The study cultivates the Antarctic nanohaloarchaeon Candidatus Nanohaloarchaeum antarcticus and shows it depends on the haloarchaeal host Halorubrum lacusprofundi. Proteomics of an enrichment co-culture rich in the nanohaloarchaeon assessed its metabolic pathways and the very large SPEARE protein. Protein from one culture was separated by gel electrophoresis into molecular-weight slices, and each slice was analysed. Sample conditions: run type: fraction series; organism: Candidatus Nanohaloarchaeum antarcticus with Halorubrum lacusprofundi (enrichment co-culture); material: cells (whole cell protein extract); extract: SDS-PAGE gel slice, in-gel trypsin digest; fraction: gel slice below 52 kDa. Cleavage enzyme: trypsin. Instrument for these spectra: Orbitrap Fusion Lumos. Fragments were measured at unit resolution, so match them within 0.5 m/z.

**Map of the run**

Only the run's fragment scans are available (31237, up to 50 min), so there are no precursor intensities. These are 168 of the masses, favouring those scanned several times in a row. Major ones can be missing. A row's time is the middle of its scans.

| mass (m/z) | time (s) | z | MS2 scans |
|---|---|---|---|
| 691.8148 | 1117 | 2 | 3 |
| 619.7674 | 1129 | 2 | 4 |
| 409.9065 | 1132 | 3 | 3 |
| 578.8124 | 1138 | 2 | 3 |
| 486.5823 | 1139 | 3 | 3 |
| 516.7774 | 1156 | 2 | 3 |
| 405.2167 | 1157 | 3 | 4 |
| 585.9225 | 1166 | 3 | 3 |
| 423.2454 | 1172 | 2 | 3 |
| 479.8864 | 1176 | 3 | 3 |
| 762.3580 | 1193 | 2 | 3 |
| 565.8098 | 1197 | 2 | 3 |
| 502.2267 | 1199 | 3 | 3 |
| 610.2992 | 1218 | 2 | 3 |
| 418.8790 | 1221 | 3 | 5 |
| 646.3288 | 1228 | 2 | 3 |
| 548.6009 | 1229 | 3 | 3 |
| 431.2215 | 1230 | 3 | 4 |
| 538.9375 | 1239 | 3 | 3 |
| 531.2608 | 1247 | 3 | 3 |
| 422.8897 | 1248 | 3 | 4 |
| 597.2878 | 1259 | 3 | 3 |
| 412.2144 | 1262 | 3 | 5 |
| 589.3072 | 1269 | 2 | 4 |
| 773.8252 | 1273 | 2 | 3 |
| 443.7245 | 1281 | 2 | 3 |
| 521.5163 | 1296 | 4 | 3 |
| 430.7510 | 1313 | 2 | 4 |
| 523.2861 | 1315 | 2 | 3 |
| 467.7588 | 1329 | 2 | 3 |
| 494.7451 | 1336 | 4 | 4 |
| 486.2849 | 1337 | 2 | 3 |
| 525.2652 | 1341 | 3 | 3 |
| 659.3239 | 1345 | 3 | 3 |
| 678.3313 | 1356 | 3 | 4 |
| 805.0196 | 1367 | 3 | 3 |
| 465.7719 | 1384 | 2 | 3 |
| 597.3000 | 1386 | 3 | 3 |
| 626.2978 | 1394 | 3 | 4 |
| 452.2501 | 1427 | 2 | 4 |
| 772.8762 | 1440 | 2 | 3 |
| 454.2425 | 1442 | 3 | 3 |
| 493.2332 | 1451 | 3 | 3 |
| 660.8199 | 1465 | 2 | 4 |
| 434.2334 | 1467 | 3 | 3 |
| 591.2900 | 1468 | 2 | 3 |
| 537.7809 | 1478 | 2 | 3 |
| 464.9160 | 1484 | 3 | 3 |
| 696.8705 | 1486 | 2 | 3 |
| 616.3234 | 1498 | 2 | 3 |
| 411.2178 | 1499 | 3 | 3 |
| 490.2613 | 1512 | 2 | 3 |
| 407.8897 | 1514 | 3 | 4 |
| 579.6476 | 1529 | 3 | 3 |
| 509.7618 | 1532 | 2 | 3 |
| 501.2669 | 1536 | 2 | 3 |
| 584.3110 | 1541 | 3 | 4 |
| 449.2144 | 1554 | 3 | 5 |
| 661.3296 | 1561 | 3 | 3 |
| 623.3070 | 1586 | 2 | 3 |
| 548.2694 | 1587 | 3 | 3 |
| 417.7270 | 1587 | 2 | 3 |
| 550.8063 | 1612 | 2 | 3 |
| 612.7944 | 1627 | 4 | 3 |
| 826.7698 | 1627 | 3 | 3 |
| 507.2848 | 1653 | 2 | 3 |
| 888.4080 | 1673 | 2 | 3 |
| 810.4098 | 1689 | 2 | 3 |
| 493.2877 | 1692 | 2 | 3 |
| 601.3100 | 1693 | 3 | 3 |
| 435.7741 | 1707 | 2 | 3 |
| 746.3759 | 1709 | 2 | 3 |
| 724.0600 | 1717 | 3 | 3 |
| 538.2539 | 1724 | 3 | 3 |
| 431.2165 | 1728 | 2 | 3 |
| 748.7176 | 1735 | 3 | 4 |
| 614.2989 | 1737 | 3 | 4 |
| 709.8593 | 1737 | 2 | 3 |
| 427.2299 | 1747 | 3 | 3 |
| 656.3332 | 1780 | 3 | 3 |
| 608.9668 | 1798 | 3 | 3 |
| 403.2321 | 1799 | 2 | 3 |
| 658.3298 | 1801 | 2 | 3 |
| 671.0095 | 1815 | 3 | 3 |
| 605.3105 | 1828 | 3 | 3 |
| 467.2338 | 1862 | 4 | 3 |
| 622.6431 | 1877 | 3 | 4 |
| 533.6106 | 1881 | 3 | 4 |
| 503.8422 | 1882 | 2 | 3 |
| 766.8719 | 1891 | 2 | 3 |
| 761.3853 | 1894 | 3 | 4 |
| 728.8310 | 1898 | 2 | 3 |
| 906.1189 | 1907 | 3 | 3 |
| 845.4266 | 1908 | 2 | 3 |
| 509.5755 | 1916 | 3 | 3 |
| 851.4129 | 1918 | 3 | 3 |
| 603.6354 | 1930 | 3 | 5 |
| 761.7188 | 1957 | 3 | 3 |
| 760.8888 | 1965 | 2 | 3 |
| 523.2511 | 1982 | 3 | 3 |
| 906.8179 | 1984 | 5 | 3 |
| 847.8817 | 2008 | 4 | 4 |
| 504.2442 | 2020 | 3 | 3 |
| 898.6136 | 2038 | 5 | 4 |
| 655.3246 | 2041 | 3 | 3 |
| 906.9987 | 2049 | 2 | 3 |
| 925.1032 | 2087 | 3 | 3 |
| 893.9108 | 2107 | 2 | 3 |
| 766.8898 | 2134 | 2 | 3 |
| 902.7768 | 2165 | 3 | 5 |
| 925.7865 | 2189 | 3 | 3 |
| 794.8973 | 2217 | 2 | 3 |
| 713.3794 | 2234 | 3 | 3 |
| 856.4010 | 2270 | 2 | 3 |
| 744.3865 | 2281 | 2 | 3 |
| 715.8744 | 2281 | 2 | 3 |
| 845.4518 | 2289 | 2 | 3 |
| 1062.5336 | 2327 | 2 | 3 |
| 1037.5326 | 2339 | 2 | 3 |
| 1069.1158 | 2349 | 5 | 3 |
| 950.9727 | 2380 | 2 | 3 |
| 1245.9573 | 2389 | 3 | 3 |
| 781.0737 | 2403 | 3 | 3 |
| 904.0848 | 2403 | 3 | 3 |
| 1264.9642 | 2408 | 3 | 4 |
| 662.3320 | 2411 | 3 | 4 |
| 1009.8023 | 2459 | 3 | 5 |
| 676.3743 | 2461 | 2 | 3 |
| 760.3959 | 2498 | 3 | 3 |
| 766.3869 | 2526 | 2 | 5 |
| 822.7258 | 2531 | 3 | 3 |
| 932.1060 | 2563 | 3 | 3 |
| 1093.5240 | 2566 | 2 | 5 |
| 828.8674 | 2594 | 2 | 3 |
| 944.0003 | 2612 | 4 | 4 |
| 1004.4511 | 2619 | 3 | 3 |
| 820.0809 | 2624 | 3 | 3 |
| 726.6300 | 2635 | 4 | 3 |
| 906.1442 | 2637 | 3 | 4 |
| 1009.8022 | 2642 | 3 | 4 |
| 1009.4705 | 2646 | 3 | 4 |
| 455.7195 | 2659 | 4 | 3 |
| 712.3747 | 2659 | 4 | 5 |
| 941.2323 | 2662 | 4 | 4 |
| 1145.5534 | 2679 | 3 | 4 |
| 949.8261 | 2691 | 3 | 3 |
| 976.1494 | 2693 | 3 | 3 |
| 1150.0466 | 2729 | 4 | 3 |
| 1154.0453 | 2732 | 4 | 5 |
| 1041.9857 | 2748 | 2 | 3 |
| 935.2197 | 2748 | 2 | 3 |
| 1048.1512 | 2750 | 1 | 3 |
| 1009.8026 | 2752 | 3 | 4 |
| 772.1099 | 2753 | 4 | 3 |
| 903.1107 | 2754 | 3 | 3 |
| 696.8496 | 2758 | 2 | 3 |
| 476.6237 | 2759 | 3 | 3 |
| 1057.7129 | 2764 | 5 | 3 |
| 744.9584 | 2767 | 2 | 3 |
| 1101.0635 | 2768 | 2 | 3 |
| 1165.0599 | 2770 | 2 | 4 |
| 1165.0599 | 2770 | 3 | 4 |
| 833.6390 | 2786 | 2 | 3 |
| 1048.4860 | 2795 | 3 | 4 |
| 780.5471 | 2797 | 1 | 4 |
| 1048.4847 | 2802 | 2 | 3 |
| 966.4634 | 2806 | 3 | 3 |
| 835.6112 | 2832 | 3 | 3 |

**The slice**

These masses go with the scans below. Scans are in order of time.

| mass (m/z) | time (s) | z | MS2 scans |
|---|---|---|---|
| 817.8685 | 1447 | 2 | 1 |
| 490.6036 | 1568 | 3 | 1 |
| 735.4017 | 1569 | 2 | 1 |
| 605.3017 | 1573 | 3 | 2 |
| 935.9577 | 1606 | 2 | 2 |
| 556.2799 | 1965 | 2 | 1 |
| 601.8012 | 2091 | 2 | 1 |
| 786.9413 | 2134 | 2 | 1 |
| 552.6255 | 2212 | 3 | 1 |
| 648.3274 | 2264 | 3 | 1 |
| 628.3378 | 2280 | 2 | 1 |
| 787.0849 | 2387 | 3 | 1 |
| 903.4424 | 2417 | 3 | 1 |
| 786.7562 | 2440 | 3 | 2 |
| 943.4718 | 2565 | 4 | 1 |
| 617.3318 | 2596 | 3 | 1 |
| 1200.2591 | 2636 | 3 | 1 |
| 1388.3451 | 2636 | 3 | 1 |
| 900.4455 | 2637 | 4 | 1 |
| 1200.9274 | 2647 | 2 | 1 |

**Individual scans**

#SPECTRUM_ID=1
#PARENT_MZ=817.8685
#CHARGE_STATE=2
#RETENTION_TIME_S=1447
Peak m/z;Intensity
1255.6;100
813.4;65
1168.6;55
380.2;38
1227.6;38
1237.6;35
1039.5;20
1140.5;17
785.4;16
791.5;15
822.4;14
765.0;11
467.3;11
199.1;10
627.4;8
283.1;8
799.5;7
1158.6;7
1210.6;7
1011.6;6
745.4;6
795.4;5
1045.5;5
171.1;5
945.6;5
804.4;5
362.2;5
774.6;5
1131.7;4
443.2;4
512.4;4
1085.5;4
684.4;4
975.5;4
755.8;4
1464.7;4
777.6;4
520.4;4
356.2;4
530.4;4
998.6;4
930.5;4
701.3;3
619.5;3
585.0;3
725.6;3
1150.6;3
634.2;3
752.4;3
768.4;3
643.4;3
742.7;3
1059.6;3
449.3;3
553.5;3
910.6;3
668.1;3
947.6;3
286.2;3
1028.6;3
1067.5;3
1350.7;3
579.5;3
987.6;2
Best candidate: VANARDGEPEESPTY
Reliability: confident, 99%
Fragment assignments:
283.1 → y2
380.2 → y3
467.3 → y4
822.4 → y7
1350.7 → y12
1464.7 → y13
768.4 → y14 2+
171.1 → b2
356.2 → b4
512.4 → b5
627.4 → b6
684.4 → b7
813.4 → b8
910.6 → b9
1039.5 → b10
1168.6 → b11
1255.6 → b12
362.2 → y3-H2O
449.3 → y4-H2O
804.4 → y7-H2O
795.4 → b8-H2O
1150.6 → b11-H2O
1237.6 → b12-H2O
785.4 → a8
1011.6 → a10
1140.5 → a11
1227.6 → a12

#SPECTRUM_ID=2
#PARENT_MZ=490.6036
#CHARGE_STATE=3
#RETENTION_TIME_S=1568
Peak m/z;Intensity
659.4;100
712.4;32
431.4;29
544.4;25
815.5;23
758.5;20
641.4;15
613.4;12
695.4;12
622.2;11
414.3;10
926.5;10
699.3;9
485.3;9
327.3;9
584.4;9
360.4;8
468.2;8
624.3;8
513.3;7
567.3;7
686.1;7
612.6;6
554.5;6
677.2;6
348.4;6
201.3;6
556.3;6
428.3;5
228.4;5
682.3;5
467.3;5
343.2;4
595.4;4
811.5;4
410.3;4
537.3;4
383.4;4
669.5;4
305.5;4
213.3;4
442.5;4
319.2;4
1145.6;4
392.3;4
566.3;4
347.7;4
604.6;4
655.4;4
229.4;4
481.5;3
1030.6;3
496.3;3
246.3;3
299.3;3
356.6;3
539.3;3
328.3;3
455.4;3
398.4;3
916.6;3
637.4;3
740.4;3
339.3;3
Best candidate: VKPDNTGVDLANVK
Reliability: confident, 99%
Fragment assignments:
246.3 → y2
360.4 → y3
431.4 → y4
544.4 → y5
659.4 → y6
758.5 → y7
815.5 → y8
916.6 → y9
1030.6 → y10
1145.6 → y11
622.2 → y12 2+
686.1 → y13 2+
554.5 → b5
655.4 → b6
712.4 → b7
811.5 → b8
926.5 → b9
343.2 → y3-NH3
414.3 → y4-NH3
641.4 → y6-H2O
740.4 → y7-H2O
537.3 → b5-NH3
637.4 → b6-H2O
695.4 → b7-NH3

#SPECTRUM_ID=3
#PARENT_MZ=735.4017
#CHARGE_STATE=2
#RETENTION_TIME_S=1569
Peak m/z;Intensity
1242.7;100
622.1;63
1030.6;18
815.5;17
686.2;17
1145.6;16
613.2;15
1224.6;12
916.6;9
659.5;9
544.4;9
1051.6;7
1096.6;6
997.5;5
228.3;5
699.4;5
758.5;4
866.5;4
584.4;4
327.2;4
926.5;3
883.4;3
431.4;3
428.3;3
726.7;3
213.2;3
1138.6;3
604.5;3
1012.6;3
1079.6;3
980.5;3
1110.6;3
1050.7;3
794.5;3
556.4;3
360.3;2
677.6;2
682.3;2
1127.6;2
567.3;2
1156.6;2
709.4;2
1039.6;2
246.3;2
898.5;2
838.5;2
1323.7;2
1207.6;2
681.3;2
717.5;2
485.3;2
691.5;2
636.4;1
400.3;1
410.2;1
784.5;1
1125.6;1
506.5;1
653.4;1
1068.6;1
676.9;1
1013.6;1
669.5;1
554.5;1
Same neutral mass as scan 2, at another charge and at about the same time. Shared peaks include that scan's y6, y7, y8, y9, y10, y11, y12 2+ and y13 2+.
Best candidate: VKPDNTGVDLANVK
Reliability: confident, 99%
Fragment assignments:
246.3 → y2
360.3 → y3
431.4 → y4
544.4 → y5
659.5 → y6
758.5 → y7
815.5 → y8
916.6 → y9
1030.6 → y10
1145.6 → y11
1242.7 → y12
622.1 → y12 2+
686.2 → y13 2+
926.5 → b9
1039.6 → b10
1110.6 → b11
1224.6 → b12
1012.6 → y10-H2O
1127.6 → y11-H2O
794.5 → b8-NH3
613.2 → b12 2+ or y12-H2O 2+

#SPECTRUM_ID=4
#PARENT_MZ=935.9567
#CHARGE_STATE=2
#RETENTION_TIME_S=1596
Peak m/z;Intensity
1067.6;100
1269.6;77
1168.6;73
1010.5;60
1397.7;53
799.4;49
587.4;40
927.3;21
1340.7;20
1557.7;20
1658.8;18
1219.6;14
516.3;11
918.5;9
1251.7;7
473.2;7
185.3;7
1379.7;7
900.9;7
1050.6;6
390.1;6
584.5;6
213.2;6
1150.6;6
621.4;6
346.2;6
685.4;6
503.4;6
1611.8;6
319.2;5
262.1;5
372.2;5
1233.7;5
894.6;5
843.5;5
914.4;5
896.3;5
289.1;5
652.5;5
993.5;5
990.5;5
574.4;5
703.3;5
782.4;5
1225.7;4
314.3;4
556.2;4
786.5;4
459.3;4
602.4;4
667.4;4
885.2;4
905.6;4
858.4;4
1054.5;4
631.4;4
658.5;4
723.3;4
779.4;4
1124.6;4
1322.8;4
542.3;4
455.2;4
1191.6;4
Best candidate: no confident match

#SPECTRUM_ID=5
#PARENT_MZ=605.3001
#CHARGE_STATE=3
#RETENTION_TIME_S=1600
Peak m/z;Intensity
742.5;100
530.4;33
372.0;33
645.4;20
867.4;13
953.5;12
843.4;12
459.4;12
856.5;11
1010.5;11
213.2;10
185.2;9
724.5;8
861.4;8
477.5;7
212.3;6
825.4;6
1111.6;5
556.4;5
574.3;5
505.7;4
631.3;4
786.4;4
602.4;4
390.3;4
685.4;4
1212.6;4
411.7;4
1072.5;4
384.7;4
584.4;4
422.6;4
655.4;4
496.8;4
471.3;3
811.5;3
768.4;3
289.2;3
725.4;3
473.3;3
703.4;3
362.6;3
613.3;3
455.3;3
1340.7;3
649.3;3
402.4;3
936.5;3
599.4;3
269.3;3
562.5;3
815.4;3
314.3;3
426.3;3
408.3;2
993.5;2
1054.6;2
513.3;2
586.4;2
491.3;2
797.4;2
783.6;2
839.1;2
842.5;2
Best candidate: LVTC[Carbamidomethyl]GATTGPNPDAGLNR
Reliability: confident, 99%
Fragment assignments:
289.2 → y2
402.4 → y3
459.4 → y4
530.4 → y5
645.4 → y6
742.5 → y7
372.0 → y7 2+
856.5 → y8
953.5 → y9
477.5 → y9 2+
1010.5 → y10
1111.6 → y11
556.4 → y11 2+
1212.6 → y12
1340.7 → y14
213.2 → b2
314.3 → b3
602.4 → b6
703.4 → b7
861.4 → b9
1072.5 → b11
724.5 → y7-H2O
936.5 → y9-NH3
584.4 → b6-H2O
685.4 → b7-H2O
786.4 → b8-H2O
843.4 → b9-H2O
1054.6 → b11-H2O
811.5 → b17-H2O 2+
185.2 → a2
574.3 → a6

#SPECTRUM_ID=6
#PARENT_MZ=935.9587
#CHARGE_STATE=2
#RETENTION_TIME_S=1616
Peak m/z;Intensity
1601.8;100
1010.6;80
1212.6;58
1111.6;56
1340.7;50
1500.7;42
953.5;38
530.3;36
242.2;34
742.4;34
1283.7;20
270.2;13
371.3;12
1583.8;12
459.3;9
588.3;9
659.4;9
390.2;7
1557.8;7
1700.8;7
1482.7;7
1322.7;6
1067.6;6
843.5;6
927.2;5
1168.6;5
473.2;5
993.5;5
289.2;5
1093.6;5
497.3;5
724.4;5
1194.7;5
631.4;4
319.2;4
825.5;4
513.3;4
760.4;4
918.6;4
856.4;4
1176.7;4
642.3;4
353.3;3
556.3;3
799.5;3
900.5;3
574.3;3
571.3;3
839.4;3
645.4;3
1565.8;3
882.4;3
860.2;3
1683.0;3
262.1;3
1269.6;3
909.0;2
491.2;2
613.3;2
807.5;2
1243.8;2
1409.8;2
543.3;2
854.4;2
Compared with scan 5, this peptide measures about 57.02 Da heavier. Recurring here: that scan's y7, y8, y9, y10, y11, y11 2+, y12 and y14. Shifted by that mass: scan 5's b2 to 270.2, b3 to 371.3, b6 to 659.4, b7 to 760.4, b9 to 918.6.
Best candidate: [Carbamidomethyl]-LVTC[Carbamidomethyl]GATTGPNPDAGLNR
Reliability: likely, 75%
Fragment assignments:
289.2 → y2
459.3 → y4
530.3 → y5
645.4 → y6
742.4 → y7
856.4 → y8
953.5 → y9
1010.6 → y10
1111.6 → y11
556.3 → y11 2+
1212.6 → y12
1283.7 → y13
1340.7 → y14
1500.7 → y15
1601.8 → y16
1700.8 → y17
270.2 → b2
371.3 → b3
588.3 → b5
659.4 → b6
760.4 → b7
918.6 → b9
724.4 → y7-H2O
839.4 → y8-NH3
993.5 → y10-NH3
1093.6 → y11-H2O
1194.7 → y12-H2O
1322.7 → y14-H2O
1482.7 → y15-H2O
1583.8 → y16-H2O
353.3 → b3-H2O
571.3 → b5-NH3
843.5 → b8-H2O
900.5 → b9-H2O
1565.8 → b16-NH3
242.2 → a2
631.4 → a6
927.2 → parent-H2O 2+

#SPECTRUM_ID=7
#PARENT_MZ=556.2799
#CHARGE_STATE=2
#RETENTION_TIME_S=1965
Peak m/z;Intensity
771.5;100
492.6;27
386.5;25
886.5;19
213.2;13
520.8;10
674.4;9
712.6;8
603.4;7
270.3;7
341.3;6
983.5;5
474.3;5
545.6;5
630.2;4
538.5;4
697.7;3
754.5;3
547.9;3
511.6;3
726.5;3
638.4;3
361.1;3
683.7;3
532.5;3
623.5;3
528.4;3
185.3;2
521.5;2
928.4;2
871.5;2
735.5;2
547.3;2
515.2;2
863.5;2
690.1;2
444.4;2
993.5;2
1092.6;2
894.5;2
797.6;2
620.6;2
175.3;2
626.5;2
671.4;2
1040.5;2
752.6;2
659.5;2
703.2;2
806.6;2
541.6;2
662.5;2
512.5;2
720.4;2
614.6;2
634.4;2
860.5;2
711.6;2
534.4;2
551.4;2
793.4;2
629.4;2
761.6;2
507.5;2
Best candidate: AGPDPAELWR
Reliability: confident, 99%
Fragment assignments:
175.3 → y1
361.1 → y2
474.3 → y3
603.4 → y4
674.4 → y5
771.5 → y6
386.5 → y6 2+
886.5 → y7
983.5 → y8
492.6 → y8 2+
1040.5 → y9
520.8 → y9 2+
341.3 → b4
638.4 → b7
754.5 → y6-NH3

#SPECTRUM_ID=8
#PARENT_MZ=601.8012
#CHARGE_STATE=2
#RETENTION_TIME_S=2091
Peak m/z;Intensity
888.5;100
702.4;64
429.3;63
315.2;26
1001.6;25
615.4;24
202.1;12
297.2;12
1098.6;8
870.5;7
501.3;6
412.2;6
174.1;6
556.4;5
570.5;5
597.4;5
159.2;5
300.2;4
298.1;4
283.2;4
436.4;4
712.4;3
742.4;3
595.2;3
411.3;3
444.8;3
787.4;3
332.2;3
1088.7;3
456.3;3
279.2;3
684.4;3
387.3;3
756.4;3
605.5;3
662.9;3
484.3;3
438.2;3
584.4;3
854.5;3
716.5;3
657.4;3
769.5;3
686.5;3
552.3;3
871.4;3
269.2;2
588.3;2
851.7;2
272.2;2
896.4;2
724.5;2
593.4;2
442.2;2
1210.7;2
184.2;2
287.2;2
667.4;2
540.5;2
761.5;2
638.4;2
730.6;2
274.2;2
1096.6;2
Best candidate: NSLWSWPNAK
Reliability: confident, 99%
Fragment assignments:
332.2 → y3
429.3 → y4
615.4 → y5
702.4 → y6
888.5 → y7
444.8 → y7 2+
1001.6 → y8
1088.7 → y9
202.1 → b2
315.2 → b3
501.3 → b4
588.3 → b5
411.3 → y4-H2O
412.2 → y4-NH3
597.4 → y5-H2O
684.4 → y6-H2O
870.5 → y7-H2O
184.2 → b2-H2O
297.2 → b3-H2O
484.3 → b4-NH3
756.4 → b6-H2O
854.5 → b7-NH3
174.1 → a2
287.2 → a3
159.2 → W immonium

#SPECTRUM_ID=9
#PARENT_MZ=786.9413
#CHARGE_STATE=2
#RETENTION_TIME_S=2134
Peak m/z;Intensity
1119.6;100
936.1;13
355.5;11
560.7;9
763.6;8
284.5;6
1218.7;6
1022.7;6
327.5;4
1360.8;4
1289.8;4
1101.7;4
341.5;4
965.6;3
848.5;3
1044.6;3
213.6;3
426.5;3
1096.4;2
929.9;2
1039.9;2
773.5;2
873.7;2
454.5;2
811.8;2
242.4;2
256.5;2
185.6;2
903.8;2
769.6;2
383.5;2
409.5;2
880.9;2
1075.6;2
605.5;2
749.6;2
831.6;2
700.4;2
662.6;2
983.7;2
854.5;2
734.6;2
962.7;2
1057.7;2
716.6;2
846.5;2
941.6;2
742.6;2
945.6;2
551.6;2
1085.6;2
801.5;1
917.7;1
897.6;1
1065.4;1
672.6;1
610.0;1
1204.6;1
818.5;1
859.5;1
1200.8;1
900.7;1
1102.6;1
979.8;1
Best candidate: VLAAVPGSESGFALVR
Reliability: confident, 99%
Fragment assignments:
965.6 → y9
1022.7 → y10
1119.6 → y11
560.7 → y11 2+
1218.7 → y12
1289.8 → y13
1360.8 → y14
284.5 → b3
355.5 → b4
454.5 → b5
1101.7 → y11-H2O
327.5 → a4
426.5 → a5

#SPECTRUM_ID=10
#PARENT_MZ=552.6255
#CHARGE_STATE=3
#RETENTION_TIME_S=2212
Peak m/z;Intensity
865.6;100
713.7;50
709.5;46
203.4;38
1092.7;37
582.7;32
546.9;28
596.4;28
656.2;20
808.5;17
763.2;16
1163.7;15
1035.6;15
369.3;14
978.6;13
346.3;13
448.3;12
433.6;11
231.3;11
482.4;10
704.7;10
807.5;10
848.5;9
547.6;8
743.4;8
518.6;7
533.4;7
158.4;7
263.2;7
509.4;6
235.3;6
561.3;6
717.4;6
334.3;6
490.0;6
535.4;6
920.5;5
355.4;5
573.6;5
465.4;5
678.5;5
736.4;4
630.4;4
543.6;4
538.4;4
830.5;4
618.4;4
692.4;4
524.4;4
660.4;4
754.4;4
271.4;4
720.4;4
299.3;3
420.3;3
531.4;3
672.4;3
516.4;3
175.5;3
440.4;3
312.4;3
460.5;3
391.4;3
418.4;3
Best candidate: MVDFAGGIGVLNLGHR
Reliability: confident, 99%
Fragment assignments:
312.4 → y2
369.3 → y3
482.4 → y4
596.4 → y5
709.5 → y6
355.4 → y6 2+
808.5 → y7
865.6 → y8
433.6 → y8 2+
978.6 → y9
490.0 → y9 2+
1035.6 → y10
518.6 → y10 2+
1092.7 → y11
1163.7 → y12
582.7 → y12 2+
656.2 → y13 2+
713.7 → y14 2+
763.2 → y15 2+
231.3 → b2
678.5 → b7
848.5 → b9
692.4 → y6-NH3
704.7 → y14-H2O 2+
660.4 → b7-H2O
203.4 → a2
346.3 → b3 or y10 3+

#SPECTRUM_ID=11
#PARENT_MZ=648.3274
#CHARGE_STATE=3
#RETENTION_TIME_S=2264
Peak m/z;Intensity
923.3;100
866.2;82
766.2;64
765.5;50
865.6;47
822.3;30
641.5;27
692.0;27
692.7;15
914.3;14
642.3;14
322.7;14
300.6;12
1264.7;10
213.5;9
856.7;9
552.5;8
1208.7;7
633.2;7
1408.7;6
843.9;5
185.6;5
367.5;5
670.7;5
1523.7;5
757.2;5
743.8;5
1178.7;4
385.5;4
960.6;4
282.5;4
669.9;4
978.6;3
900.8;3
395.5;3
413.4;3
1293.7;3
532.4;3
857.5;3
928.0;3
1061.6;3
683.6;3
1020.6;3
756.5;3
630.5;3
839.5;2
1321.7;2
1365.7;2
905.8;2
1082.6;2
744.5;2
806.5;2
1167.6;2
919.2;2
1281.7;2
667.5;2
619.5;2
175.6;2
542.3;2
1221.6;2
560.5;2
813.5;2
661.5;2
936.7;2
Best candidate: PDSLFTPFTLRDTEFR picked at isotope +1
Reliability: confident, 99%
Fragment assignments:
552.5 → y4
641.5 → y10 2+
692.0 → y11 2+
765.5 → y12 2+
822.3 → y13 2+
865.6 → y14 2+
923.3 → y15 2+
213.5 → b2
300.6 → b3
413.4 → b4
905.8 → b8
856.7 → y14-H2O 2+
914.3 → y15-H2O 2+
282.5 → b3-H2O
395.5 → b4-H2O
385.5 → a4

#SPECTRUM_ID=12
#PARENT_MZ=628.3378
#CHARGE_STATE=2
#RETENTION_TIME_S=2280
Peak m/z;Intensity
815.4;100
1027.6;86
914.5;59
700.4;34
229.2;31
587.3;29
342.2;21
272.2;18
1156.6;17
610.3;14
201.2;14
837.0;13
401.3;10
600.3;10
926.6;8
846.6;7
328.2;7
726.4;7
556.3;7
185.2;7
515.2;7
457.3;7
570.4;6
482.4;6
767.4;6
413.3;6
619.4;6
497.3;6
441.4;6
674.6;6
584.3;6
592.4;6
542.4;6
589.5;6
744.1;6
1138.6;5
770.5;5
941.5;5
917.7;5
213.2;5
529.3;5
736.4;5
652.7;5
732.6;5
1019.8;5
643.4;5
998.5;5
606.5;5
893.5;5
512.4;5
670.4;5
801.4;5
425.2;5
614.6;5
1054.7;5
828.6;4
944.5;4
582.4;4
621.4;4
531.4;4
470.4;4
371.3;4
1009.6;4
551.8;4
Best candidate: VELVDLWEPR
Reliability: confident, 99%
Fragment assignments:
272.2 → y2
401.3 → y3
587.3 → y4
700.4 → y5
815.4 → y6
914.5 → y7
1027.6 → y8
1156.6 → y9
229.2 → b2
342.2 → b3
441.4 → b4
556.3 → b5
1009.6 → y8-H2O
1138.6 → y9-H2O
201.2 → a2
413.3 → a4
619.4 → parent-H2O 2+

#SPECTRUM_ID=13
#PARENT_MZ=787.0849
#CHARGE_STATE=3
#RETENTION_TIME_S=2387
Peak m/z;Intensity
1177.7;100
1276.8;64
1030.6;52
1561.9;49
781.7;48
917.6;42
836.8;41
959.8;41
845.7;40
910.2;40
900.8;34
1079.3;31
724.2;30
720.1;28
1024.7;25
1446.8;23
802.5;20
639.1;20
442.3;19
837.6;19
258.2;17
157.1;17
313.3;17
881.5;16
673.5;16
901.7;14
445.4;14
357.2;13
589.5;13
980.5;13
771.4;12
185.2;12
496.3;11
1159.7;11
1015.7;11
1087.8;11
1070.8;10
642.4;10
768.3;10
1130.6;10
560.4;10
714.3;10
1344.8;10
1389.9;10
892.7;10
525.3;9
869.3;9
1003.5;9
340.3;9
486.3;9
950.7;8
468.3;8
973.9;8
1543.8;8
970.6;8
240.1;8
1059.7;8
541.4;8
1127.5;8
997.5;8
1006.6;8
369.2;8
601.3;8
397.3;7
Best candidate: AIQEVEQN[Deamidated]GIVFLDELDKVAK
Reliability: confident, 98%
Fragment assignments:
445.4 → y4
560.4 → y5
673.5 → y6
802.5 → y7
917.6 → y8
1030.6 → y9
1177.7 → y10
589.5 → y10 2+
1276.8 → y11
639.1 → y11 2+
1389.9 → y12
1446.8 → y13
724.2 → y13 2+
1561.9 → y14
781.7 → y14 2+
845.7 → y15 2+
910.2 → y16 2+
959.8 → y17 2+
185.2 → b2
313.3 → b3
442.3 → b4
541.4 → b5
970.6 → b9
900.8 → b16 2+
1159.7 → y10-H2O
950.7 → y17-H2O 2+
1079.3 → y19-H2O 2+
157.1 → a2

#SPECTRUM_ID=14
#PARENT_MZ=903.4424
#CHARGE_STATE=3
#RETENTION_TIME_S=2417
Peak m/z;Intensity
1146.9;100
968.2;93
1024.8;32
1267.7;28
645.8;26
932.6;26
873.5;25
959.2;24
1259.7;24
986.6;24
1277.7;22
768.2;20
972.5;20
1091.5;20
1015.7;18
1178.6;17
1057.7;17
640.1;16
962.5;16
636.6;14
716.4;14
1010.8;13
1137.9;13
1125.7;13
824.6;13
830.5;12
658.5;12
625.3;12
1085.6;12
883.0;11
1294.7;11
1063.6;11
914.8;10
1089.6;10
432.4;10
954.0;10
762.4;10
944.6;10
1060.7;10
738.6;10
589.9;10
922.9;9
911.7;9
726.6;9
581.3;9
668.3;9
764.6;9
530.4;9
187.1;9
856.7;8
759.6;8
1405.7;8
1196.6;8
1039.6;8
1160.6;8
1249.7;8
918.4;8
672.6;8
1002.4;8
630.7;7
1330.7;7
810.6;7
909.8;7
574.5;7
Best candidate: IGHMGEHTVESVKELTDAIEDVADL
Reliability: confident, 99%
Fragment assignments:
716.4 → y13 2+
738.6 → y20 3+
625.3 → b6
762.4 → b7
432.4 → b8 2+
962.5 → b9
1091.5 → b10
1178.6 → b11
589.9 → b11 2+
1277.7 → b12
1405.7 → b13
768.2 → b14 2+
824.6 → b15 2+
932.6 → b17 2+
968.2 → b18 2+
645.8 → b18 3+
1024.8 → b19 2+
726.6 → b20 3+
1146.9 → b21 2+
944.6 → b9-H2O
1160.6 → b11-H2O
959.2 → b18-H2O 2+
1015.7 → b19-H2O 2+

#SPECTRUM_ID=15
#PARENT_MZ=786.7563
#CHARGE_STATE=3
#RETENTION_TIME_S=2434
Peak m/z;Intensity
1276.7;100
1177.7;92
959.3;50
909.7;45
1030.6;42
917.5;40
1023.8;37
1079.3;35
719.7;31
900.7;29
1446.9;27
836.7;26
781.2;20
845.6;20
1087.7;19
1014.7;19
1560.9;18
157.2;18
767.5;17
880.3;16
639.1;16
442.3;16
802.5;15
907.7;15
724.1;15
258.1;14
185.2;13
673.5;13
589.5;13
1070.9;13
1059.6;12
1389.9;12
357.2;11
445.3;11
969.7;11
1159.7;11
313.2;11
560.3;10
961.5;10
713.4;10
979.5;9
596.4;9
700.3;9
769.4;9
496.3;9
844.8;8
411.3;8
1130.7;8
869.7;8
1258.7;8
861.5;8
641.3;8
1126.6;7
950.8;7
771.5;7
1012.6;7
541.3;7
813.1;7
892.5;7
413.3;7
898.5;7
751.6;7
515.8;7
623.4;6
Against scan 13, the neutral mass is about 0.99 Da lighter. Shared peaks include scan 13's y10, y10 2+, y11, y11 2+, y12, y13, y13 2+ and y17 2+.
Best candidate: AIQEVEQNGIVFLDELDKVAK
Reliability: confident, 99%
Fragment assignments:
445.3 → y4
560.3 → y5
673.5 → y6
802.5 → y7
917.5 → y8
1030.6 → y9
515.8 → y9 2+
1177.7 → y10
589.5 → y10 2+
1276.7 → y11
639.1 → y11 2+
1389.9 → y12
1446.9 → y13
724.1 → y13 2+
1560.9 → y14
844.8 → y15 2+
909.7 → y16 2+
959.3 → y17 2+
1023.8 → y18 2+
1087.7 → y19 2+
185.2 → b2
313.2 → b3
442.3 → b4
541.3 → b5
1159.7 → y10-H2O
1258.7 → y11-H2O
1014.7 → y18-H2O 2+
157.2 → a2

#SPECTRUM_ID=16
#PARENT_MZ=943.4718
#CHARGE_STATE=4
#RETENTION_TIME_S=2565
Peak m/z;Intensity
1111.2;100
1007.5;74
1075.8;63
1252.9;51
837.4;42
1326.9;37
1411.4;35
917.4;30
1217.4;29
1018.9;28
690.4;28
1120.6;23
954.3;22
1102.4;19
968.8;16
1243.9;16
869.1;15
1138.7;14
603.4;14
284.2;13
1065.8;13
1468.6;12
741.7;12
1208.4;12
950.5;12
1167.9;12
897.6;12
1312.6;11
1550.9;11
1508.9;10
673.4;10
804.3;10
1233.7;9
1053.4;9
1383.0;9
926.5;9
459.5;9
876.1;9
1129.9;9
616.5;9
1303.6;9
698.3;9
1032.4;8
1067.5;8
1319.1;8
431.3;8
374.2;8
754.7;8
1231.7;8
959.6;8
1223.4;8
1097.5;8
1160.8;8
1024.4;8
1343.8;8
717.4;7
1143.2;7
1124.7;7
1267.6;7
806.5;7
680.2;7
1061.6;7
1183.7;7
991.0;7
Best candidate: WVASGELEHRETIVEGLENAPDAFLGLFSGDNIGK
Reliability: confident, 99%
Fragment assignments:
431.3 → y4
603.4 → y6
690.4 → y7
837.4 → y8
950.5 → y9
1007.5 → y10
1120.6 → y11
1267.6 → y12
1550.9 → y15
1303.6 → y25 2+
698.3 → b12 2+
1508.9 → b13
897.6 → b16 2+
954.3 → b17 2+
1018.9 → b18 2+
1075.8 → b19 2+
717.4 → b19 3+
1111.2 → b20 2+
1217.4 → b22 2+
1252.9 → b23 2+
1383.0 → b25 2+
1411.4 → b26 2+
673.4 → y7-NH3
1243.9 → b23-H2O 2+

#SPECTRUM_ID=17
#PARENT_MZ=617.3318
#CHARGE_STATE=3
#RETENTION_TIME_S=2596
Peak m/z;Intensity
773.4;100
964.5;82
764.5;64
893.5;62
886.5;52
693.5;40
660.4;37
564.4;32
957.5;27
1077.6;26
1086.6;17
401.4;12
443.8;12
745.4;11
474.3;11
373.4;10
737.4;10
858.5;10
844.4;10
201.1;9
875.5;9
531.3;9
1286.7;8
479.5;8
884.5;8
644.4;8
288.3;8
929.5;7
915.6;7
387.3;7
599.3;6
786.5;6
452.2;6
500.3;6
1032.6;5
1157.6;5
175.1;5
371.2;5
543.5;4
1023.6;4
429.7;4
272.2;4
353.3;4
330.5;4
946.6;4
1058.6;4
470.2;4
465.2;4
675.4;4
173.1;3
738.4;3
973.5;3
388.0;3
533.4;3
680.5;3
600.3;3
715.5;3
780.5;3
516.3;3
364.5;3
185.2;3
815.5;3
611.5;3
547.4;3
Best candidate: TRTDWLLAEAEYLLR
Reliability: confident, 99%
Fragment assignments:
175.1 → y1
288.3 → y2
401.4 → y3
201.1 → y3 2+
564.4 → y4
693.5 → y5
764.5 → y6
893.5 → y7
964.5 → y8
1077.6 → y9
474.3 → b4
660.4 → b5
773.4 → b6
387.3 → b6 2+
886.5 → b7
443.8 → b7 2+
957.5 → b8
479.5 → b8 2+
1086.6 → b9
1157.6 → b10
1286.7 → b11
547.4 → y4-NH3
675.4 → y5-H2O
946.6 → y8-H2O
737.4 → y12-H2O 2+
745.4 → a6
858.5 → a7

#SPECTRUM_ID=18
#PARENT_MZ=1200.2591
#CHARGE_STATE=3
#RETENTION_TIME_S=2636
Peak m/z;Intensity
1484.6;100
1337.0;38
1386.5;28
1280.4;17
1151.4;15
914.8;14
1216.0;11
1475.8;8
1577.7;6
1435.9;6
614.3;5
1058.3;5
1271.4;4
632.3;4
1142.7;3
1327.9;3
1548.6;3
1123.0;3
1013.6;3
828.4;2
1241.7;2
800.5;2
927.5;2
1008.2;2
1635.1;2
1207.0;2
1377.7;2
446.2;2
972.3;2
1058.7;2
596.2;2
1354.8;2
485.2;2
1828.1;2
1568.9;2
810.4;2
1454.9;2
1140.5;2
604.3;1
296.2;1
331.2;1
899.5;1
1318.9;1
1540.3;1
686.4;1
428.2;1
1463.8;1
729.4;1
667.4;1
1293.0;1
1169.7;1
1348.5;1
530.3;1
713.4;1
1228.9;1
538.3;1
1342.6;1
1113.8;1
Best candidate: TGGDDGEPVVLEEGETADAFRVIVENVANNAGVVR
Reliability: confident, 99%
Fragment assignments:
800.5 → y8
1013.6 → y10
1142.7 → y11
1241.7 → y12
1828.1 → y17
914.8 → y17 2+
972.3 → y18 2+
1058.3 → y20 2+
1151.4 → y22 2+
1216.0 → y23 2+
1280.4 → y24 2+
1337.0 → y25 2+
1386.5 → y26 2+
1577.7 → y30 2+
1635.1 → y31 2+
331.2 → b4
446.2 → b5
632.3 → b7
828.4 → b9
927.5 → b10
1271.4 → y24-H2O 2+
1327.9 → y25-H2O 2+
614.3 → b7-H2O
1484.6 → y28 2+ or b15

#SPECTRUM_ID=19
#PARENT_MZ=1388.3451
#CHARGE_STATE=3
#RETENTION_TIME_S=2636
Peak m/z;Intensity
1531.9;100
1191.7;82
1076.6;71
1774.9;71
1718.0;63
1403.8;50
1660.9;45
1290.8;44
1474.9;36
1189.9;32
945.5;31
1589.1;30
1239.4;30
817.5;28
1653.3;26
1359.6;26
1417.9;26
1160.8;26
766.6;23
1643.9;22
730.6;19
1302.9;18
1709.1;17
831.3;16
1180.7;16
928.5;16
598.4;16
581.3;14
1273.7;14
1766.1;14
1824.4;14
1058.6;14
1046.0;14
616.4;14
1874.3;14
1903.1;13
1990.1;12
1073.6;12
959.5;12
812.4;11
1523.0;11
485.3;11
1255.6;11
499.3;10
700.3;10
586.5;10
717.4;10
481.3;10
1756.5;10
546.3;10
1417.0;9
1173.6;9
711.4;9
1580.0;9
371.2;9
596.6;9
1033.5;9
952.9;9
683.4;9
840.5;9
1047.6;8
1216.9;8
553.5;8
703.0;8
Best candidate: LNSTTVIEELDEDLEVGNDTSEVEGALVDMQSGSGLIKR
Reliability: probable, 90%
Fragment assignments:
586.5 → y5
730.6 → y7
817.5 → y8
945.5 → y9
1076.6 → y10
1191.7 → y11
596.6 → y11 2+
1290.8 → y12
1403.8 → y13
1531.9 → y15
766.6 → y15 2+
1660.9 → y16
831.3 → y16 2+
1589.1 → y30 2+
1653.3 → y31 2+
1718.0 → y32 2+
616.4 → b6
928.5 → y9-NH3
1058.6 → y10-H2O
1273.7 → y12-NH3
1643.9 → y16-NH3
1580.0 → y30-H2O 2+
499.3 → b5-H2O
598.4 → b6-H2O
711.4 → b7-H2O
840.5 → b8-H2O
959.5 → a9
1474.9 → y14 or y28 2+
1874.3 → b36 2+ or y35 2+

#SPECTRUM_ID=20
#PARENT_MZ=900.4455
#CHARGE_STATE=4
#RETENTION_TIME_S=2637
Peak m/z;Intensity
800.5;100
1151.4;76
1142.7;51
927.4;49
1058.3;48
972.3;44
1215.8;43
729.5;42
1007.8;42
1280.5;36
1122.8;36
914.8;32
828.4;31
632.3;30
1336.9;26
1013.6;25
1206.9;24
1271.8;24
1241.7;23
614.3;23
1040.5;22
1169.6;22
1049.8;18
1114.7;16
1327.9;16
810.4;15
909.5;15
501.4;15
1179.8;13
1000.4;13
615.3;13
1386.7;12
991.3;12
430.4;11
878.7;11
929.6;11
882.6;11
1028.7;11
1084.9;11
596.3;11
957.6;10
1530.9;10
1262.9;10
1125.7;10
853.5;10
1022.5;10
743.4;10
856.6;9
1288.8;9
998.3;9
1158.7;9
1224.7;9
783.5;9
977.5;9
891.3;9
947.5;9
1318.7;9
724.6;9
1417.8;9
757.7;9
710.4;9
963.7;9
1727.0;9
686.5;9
Same neutral mass as scan 18, in a different charge state and at about the same time. The peaks in common include scan 18's y17 2+, y18 2+, y20 2+, y22 2+, y23 2+, y24 2+, y25 2+ and y26 2+.
Best candidate: TGGDDGEPVVLEEGETADAFRVIVENVANNAGVVR
Reliability: confident, 99%
Fragment assignments:
430.4 → y4
501.4 → y5
729.5 → y7
800.5 → y8
1013.6 → y10
1142.7 → y11
1241.7 → y12
914.8 → y17 2+
972.3 → y18 2+
1007.8 → y19 2+
1058.3 → y20 2+
1122.8 → y21 2+
1151.4 → y22 2+
1215.8 → y23 2+
1280.5 → y24 2+
1336.9 → y25 2+
1386.7 → y26 2+
632.3 → b7
828.4 → b9
927.4 → b10
1040.5 → b11
1169.6 → b12
1179.8 → b23 2+
783.5 → y8-NH3
882.6 → y9-NH3
1125.7 → y11-NH3
1224.7 → y12-NH3
1206.9 → y23-H2O 2+
1327.9 → y25-H2O 2+
614.3 → b7-H2O
810.4 → b9-H2O
909.5 → b10-H2O
1022.5 → b11-H2O

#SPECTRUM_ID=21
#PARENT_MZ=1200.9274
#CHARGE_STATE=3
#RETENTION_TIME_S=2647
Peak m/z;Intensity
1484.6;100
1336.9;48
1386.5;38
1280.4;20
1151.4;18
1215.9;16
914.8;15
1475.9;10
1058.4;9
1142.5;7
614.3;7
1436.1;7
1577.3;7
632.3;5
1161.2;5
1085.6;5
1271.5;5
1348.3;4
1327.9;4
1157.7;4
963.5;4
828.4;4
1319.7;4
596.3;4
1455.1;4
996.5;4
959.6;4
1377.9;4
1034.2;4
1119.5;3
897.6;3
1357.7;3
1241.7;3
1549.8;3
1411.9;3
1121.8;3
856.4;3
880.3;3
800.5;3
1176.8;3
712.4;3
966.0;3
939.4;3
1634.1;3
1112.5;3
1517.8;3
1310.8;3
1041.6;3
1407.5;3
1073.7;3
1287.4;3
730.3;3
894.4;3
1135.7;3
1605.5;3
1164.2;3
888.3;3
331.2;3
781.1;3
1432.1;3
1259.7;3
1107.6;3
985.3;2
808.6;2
Best candidate: TGGDDGEPVVLEEGETADAFRVIVENVANNAGVVR picked at isotope +2
Reliability: probable, 90%
Fragment assignments:
800.5 → y8
1142.5 → y11
1241.7 → y12
914.8 → y17 2+
1058.4 → y20 2+
1151.4 → y22 2+
1215.9 → y23 2+
1280.4 → y24 2+
1336.9 → y25 2+
1386.5 → y26 2+
1577.3 → y30 2+
331.2 → b4
632.3 → b7
828.4 → b9
1073.7 → b21 2+
1549.8 → b30 2+
996.5 → y10-NH3
614.3 → b7-H2O
1484.6 → b15 or y28 2+

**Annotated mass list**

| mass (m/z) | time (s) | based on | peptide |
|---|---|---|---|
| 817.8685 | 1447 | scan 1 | VANARDGEPEESPTY |
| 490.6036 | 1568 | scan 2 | VKPDNTGVDLANVK |
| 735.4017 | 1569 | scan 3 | VKPDNTGVDLANVK |
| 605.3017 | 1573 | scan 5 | LVTC[Carbamidomethyl]GATTGPNPDAGLNR |
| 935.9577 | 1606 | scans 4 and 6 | [Carbamidomethyl]-LVTC[Carbamidomethyl]GATTGPNPDAGLNR (uncertain) |
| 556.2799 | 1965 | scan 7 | AGPDPAELWR |
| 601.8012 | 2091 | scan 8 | NSLWSWPNAK |
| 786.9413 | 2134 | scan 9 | VLAAVPGSESGFALVR |
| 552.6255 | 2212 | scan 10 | MVDFAGGIGVLNLGHR |
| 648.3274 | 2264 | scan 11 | PDSLFTPFTLRDTEFR picked at isotope +1 |
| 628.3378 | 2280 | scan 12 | VELVDLWEPR |
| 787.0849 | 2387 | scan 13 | AIQEVEQN[Deamidated]GIVFLDELDKVAK |
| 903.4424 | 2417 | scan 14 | IGHMGEHTVESVKELTDAIEDVADL |
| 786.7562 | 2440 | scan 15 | AIQEVEQNGIVFLDELDKVAK |
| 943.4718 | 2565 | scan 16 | WVASGELEHRETIVEGLENAPDAFLGLFSGDNIGK |
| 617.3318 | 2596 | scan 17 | TRTDWLLAEAEYLLR |
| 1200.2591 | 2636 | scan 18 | TGGDDGEPVVLEEGETADAFRVIVENVANNAGVVR |
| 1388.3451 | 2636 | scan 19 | LNSTTVIEELDEDLEVGNDTSEVEGALVDMQSGSGLIKR |
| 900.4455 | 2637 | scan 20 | TGGDDGEPVVLEEGETADAFRVIVENVANNAGVVR |
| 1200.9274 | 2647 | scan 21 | TGGDDGEPVVLEEGETADAFRVIVENVANNAGVVR picked at isotope +2 |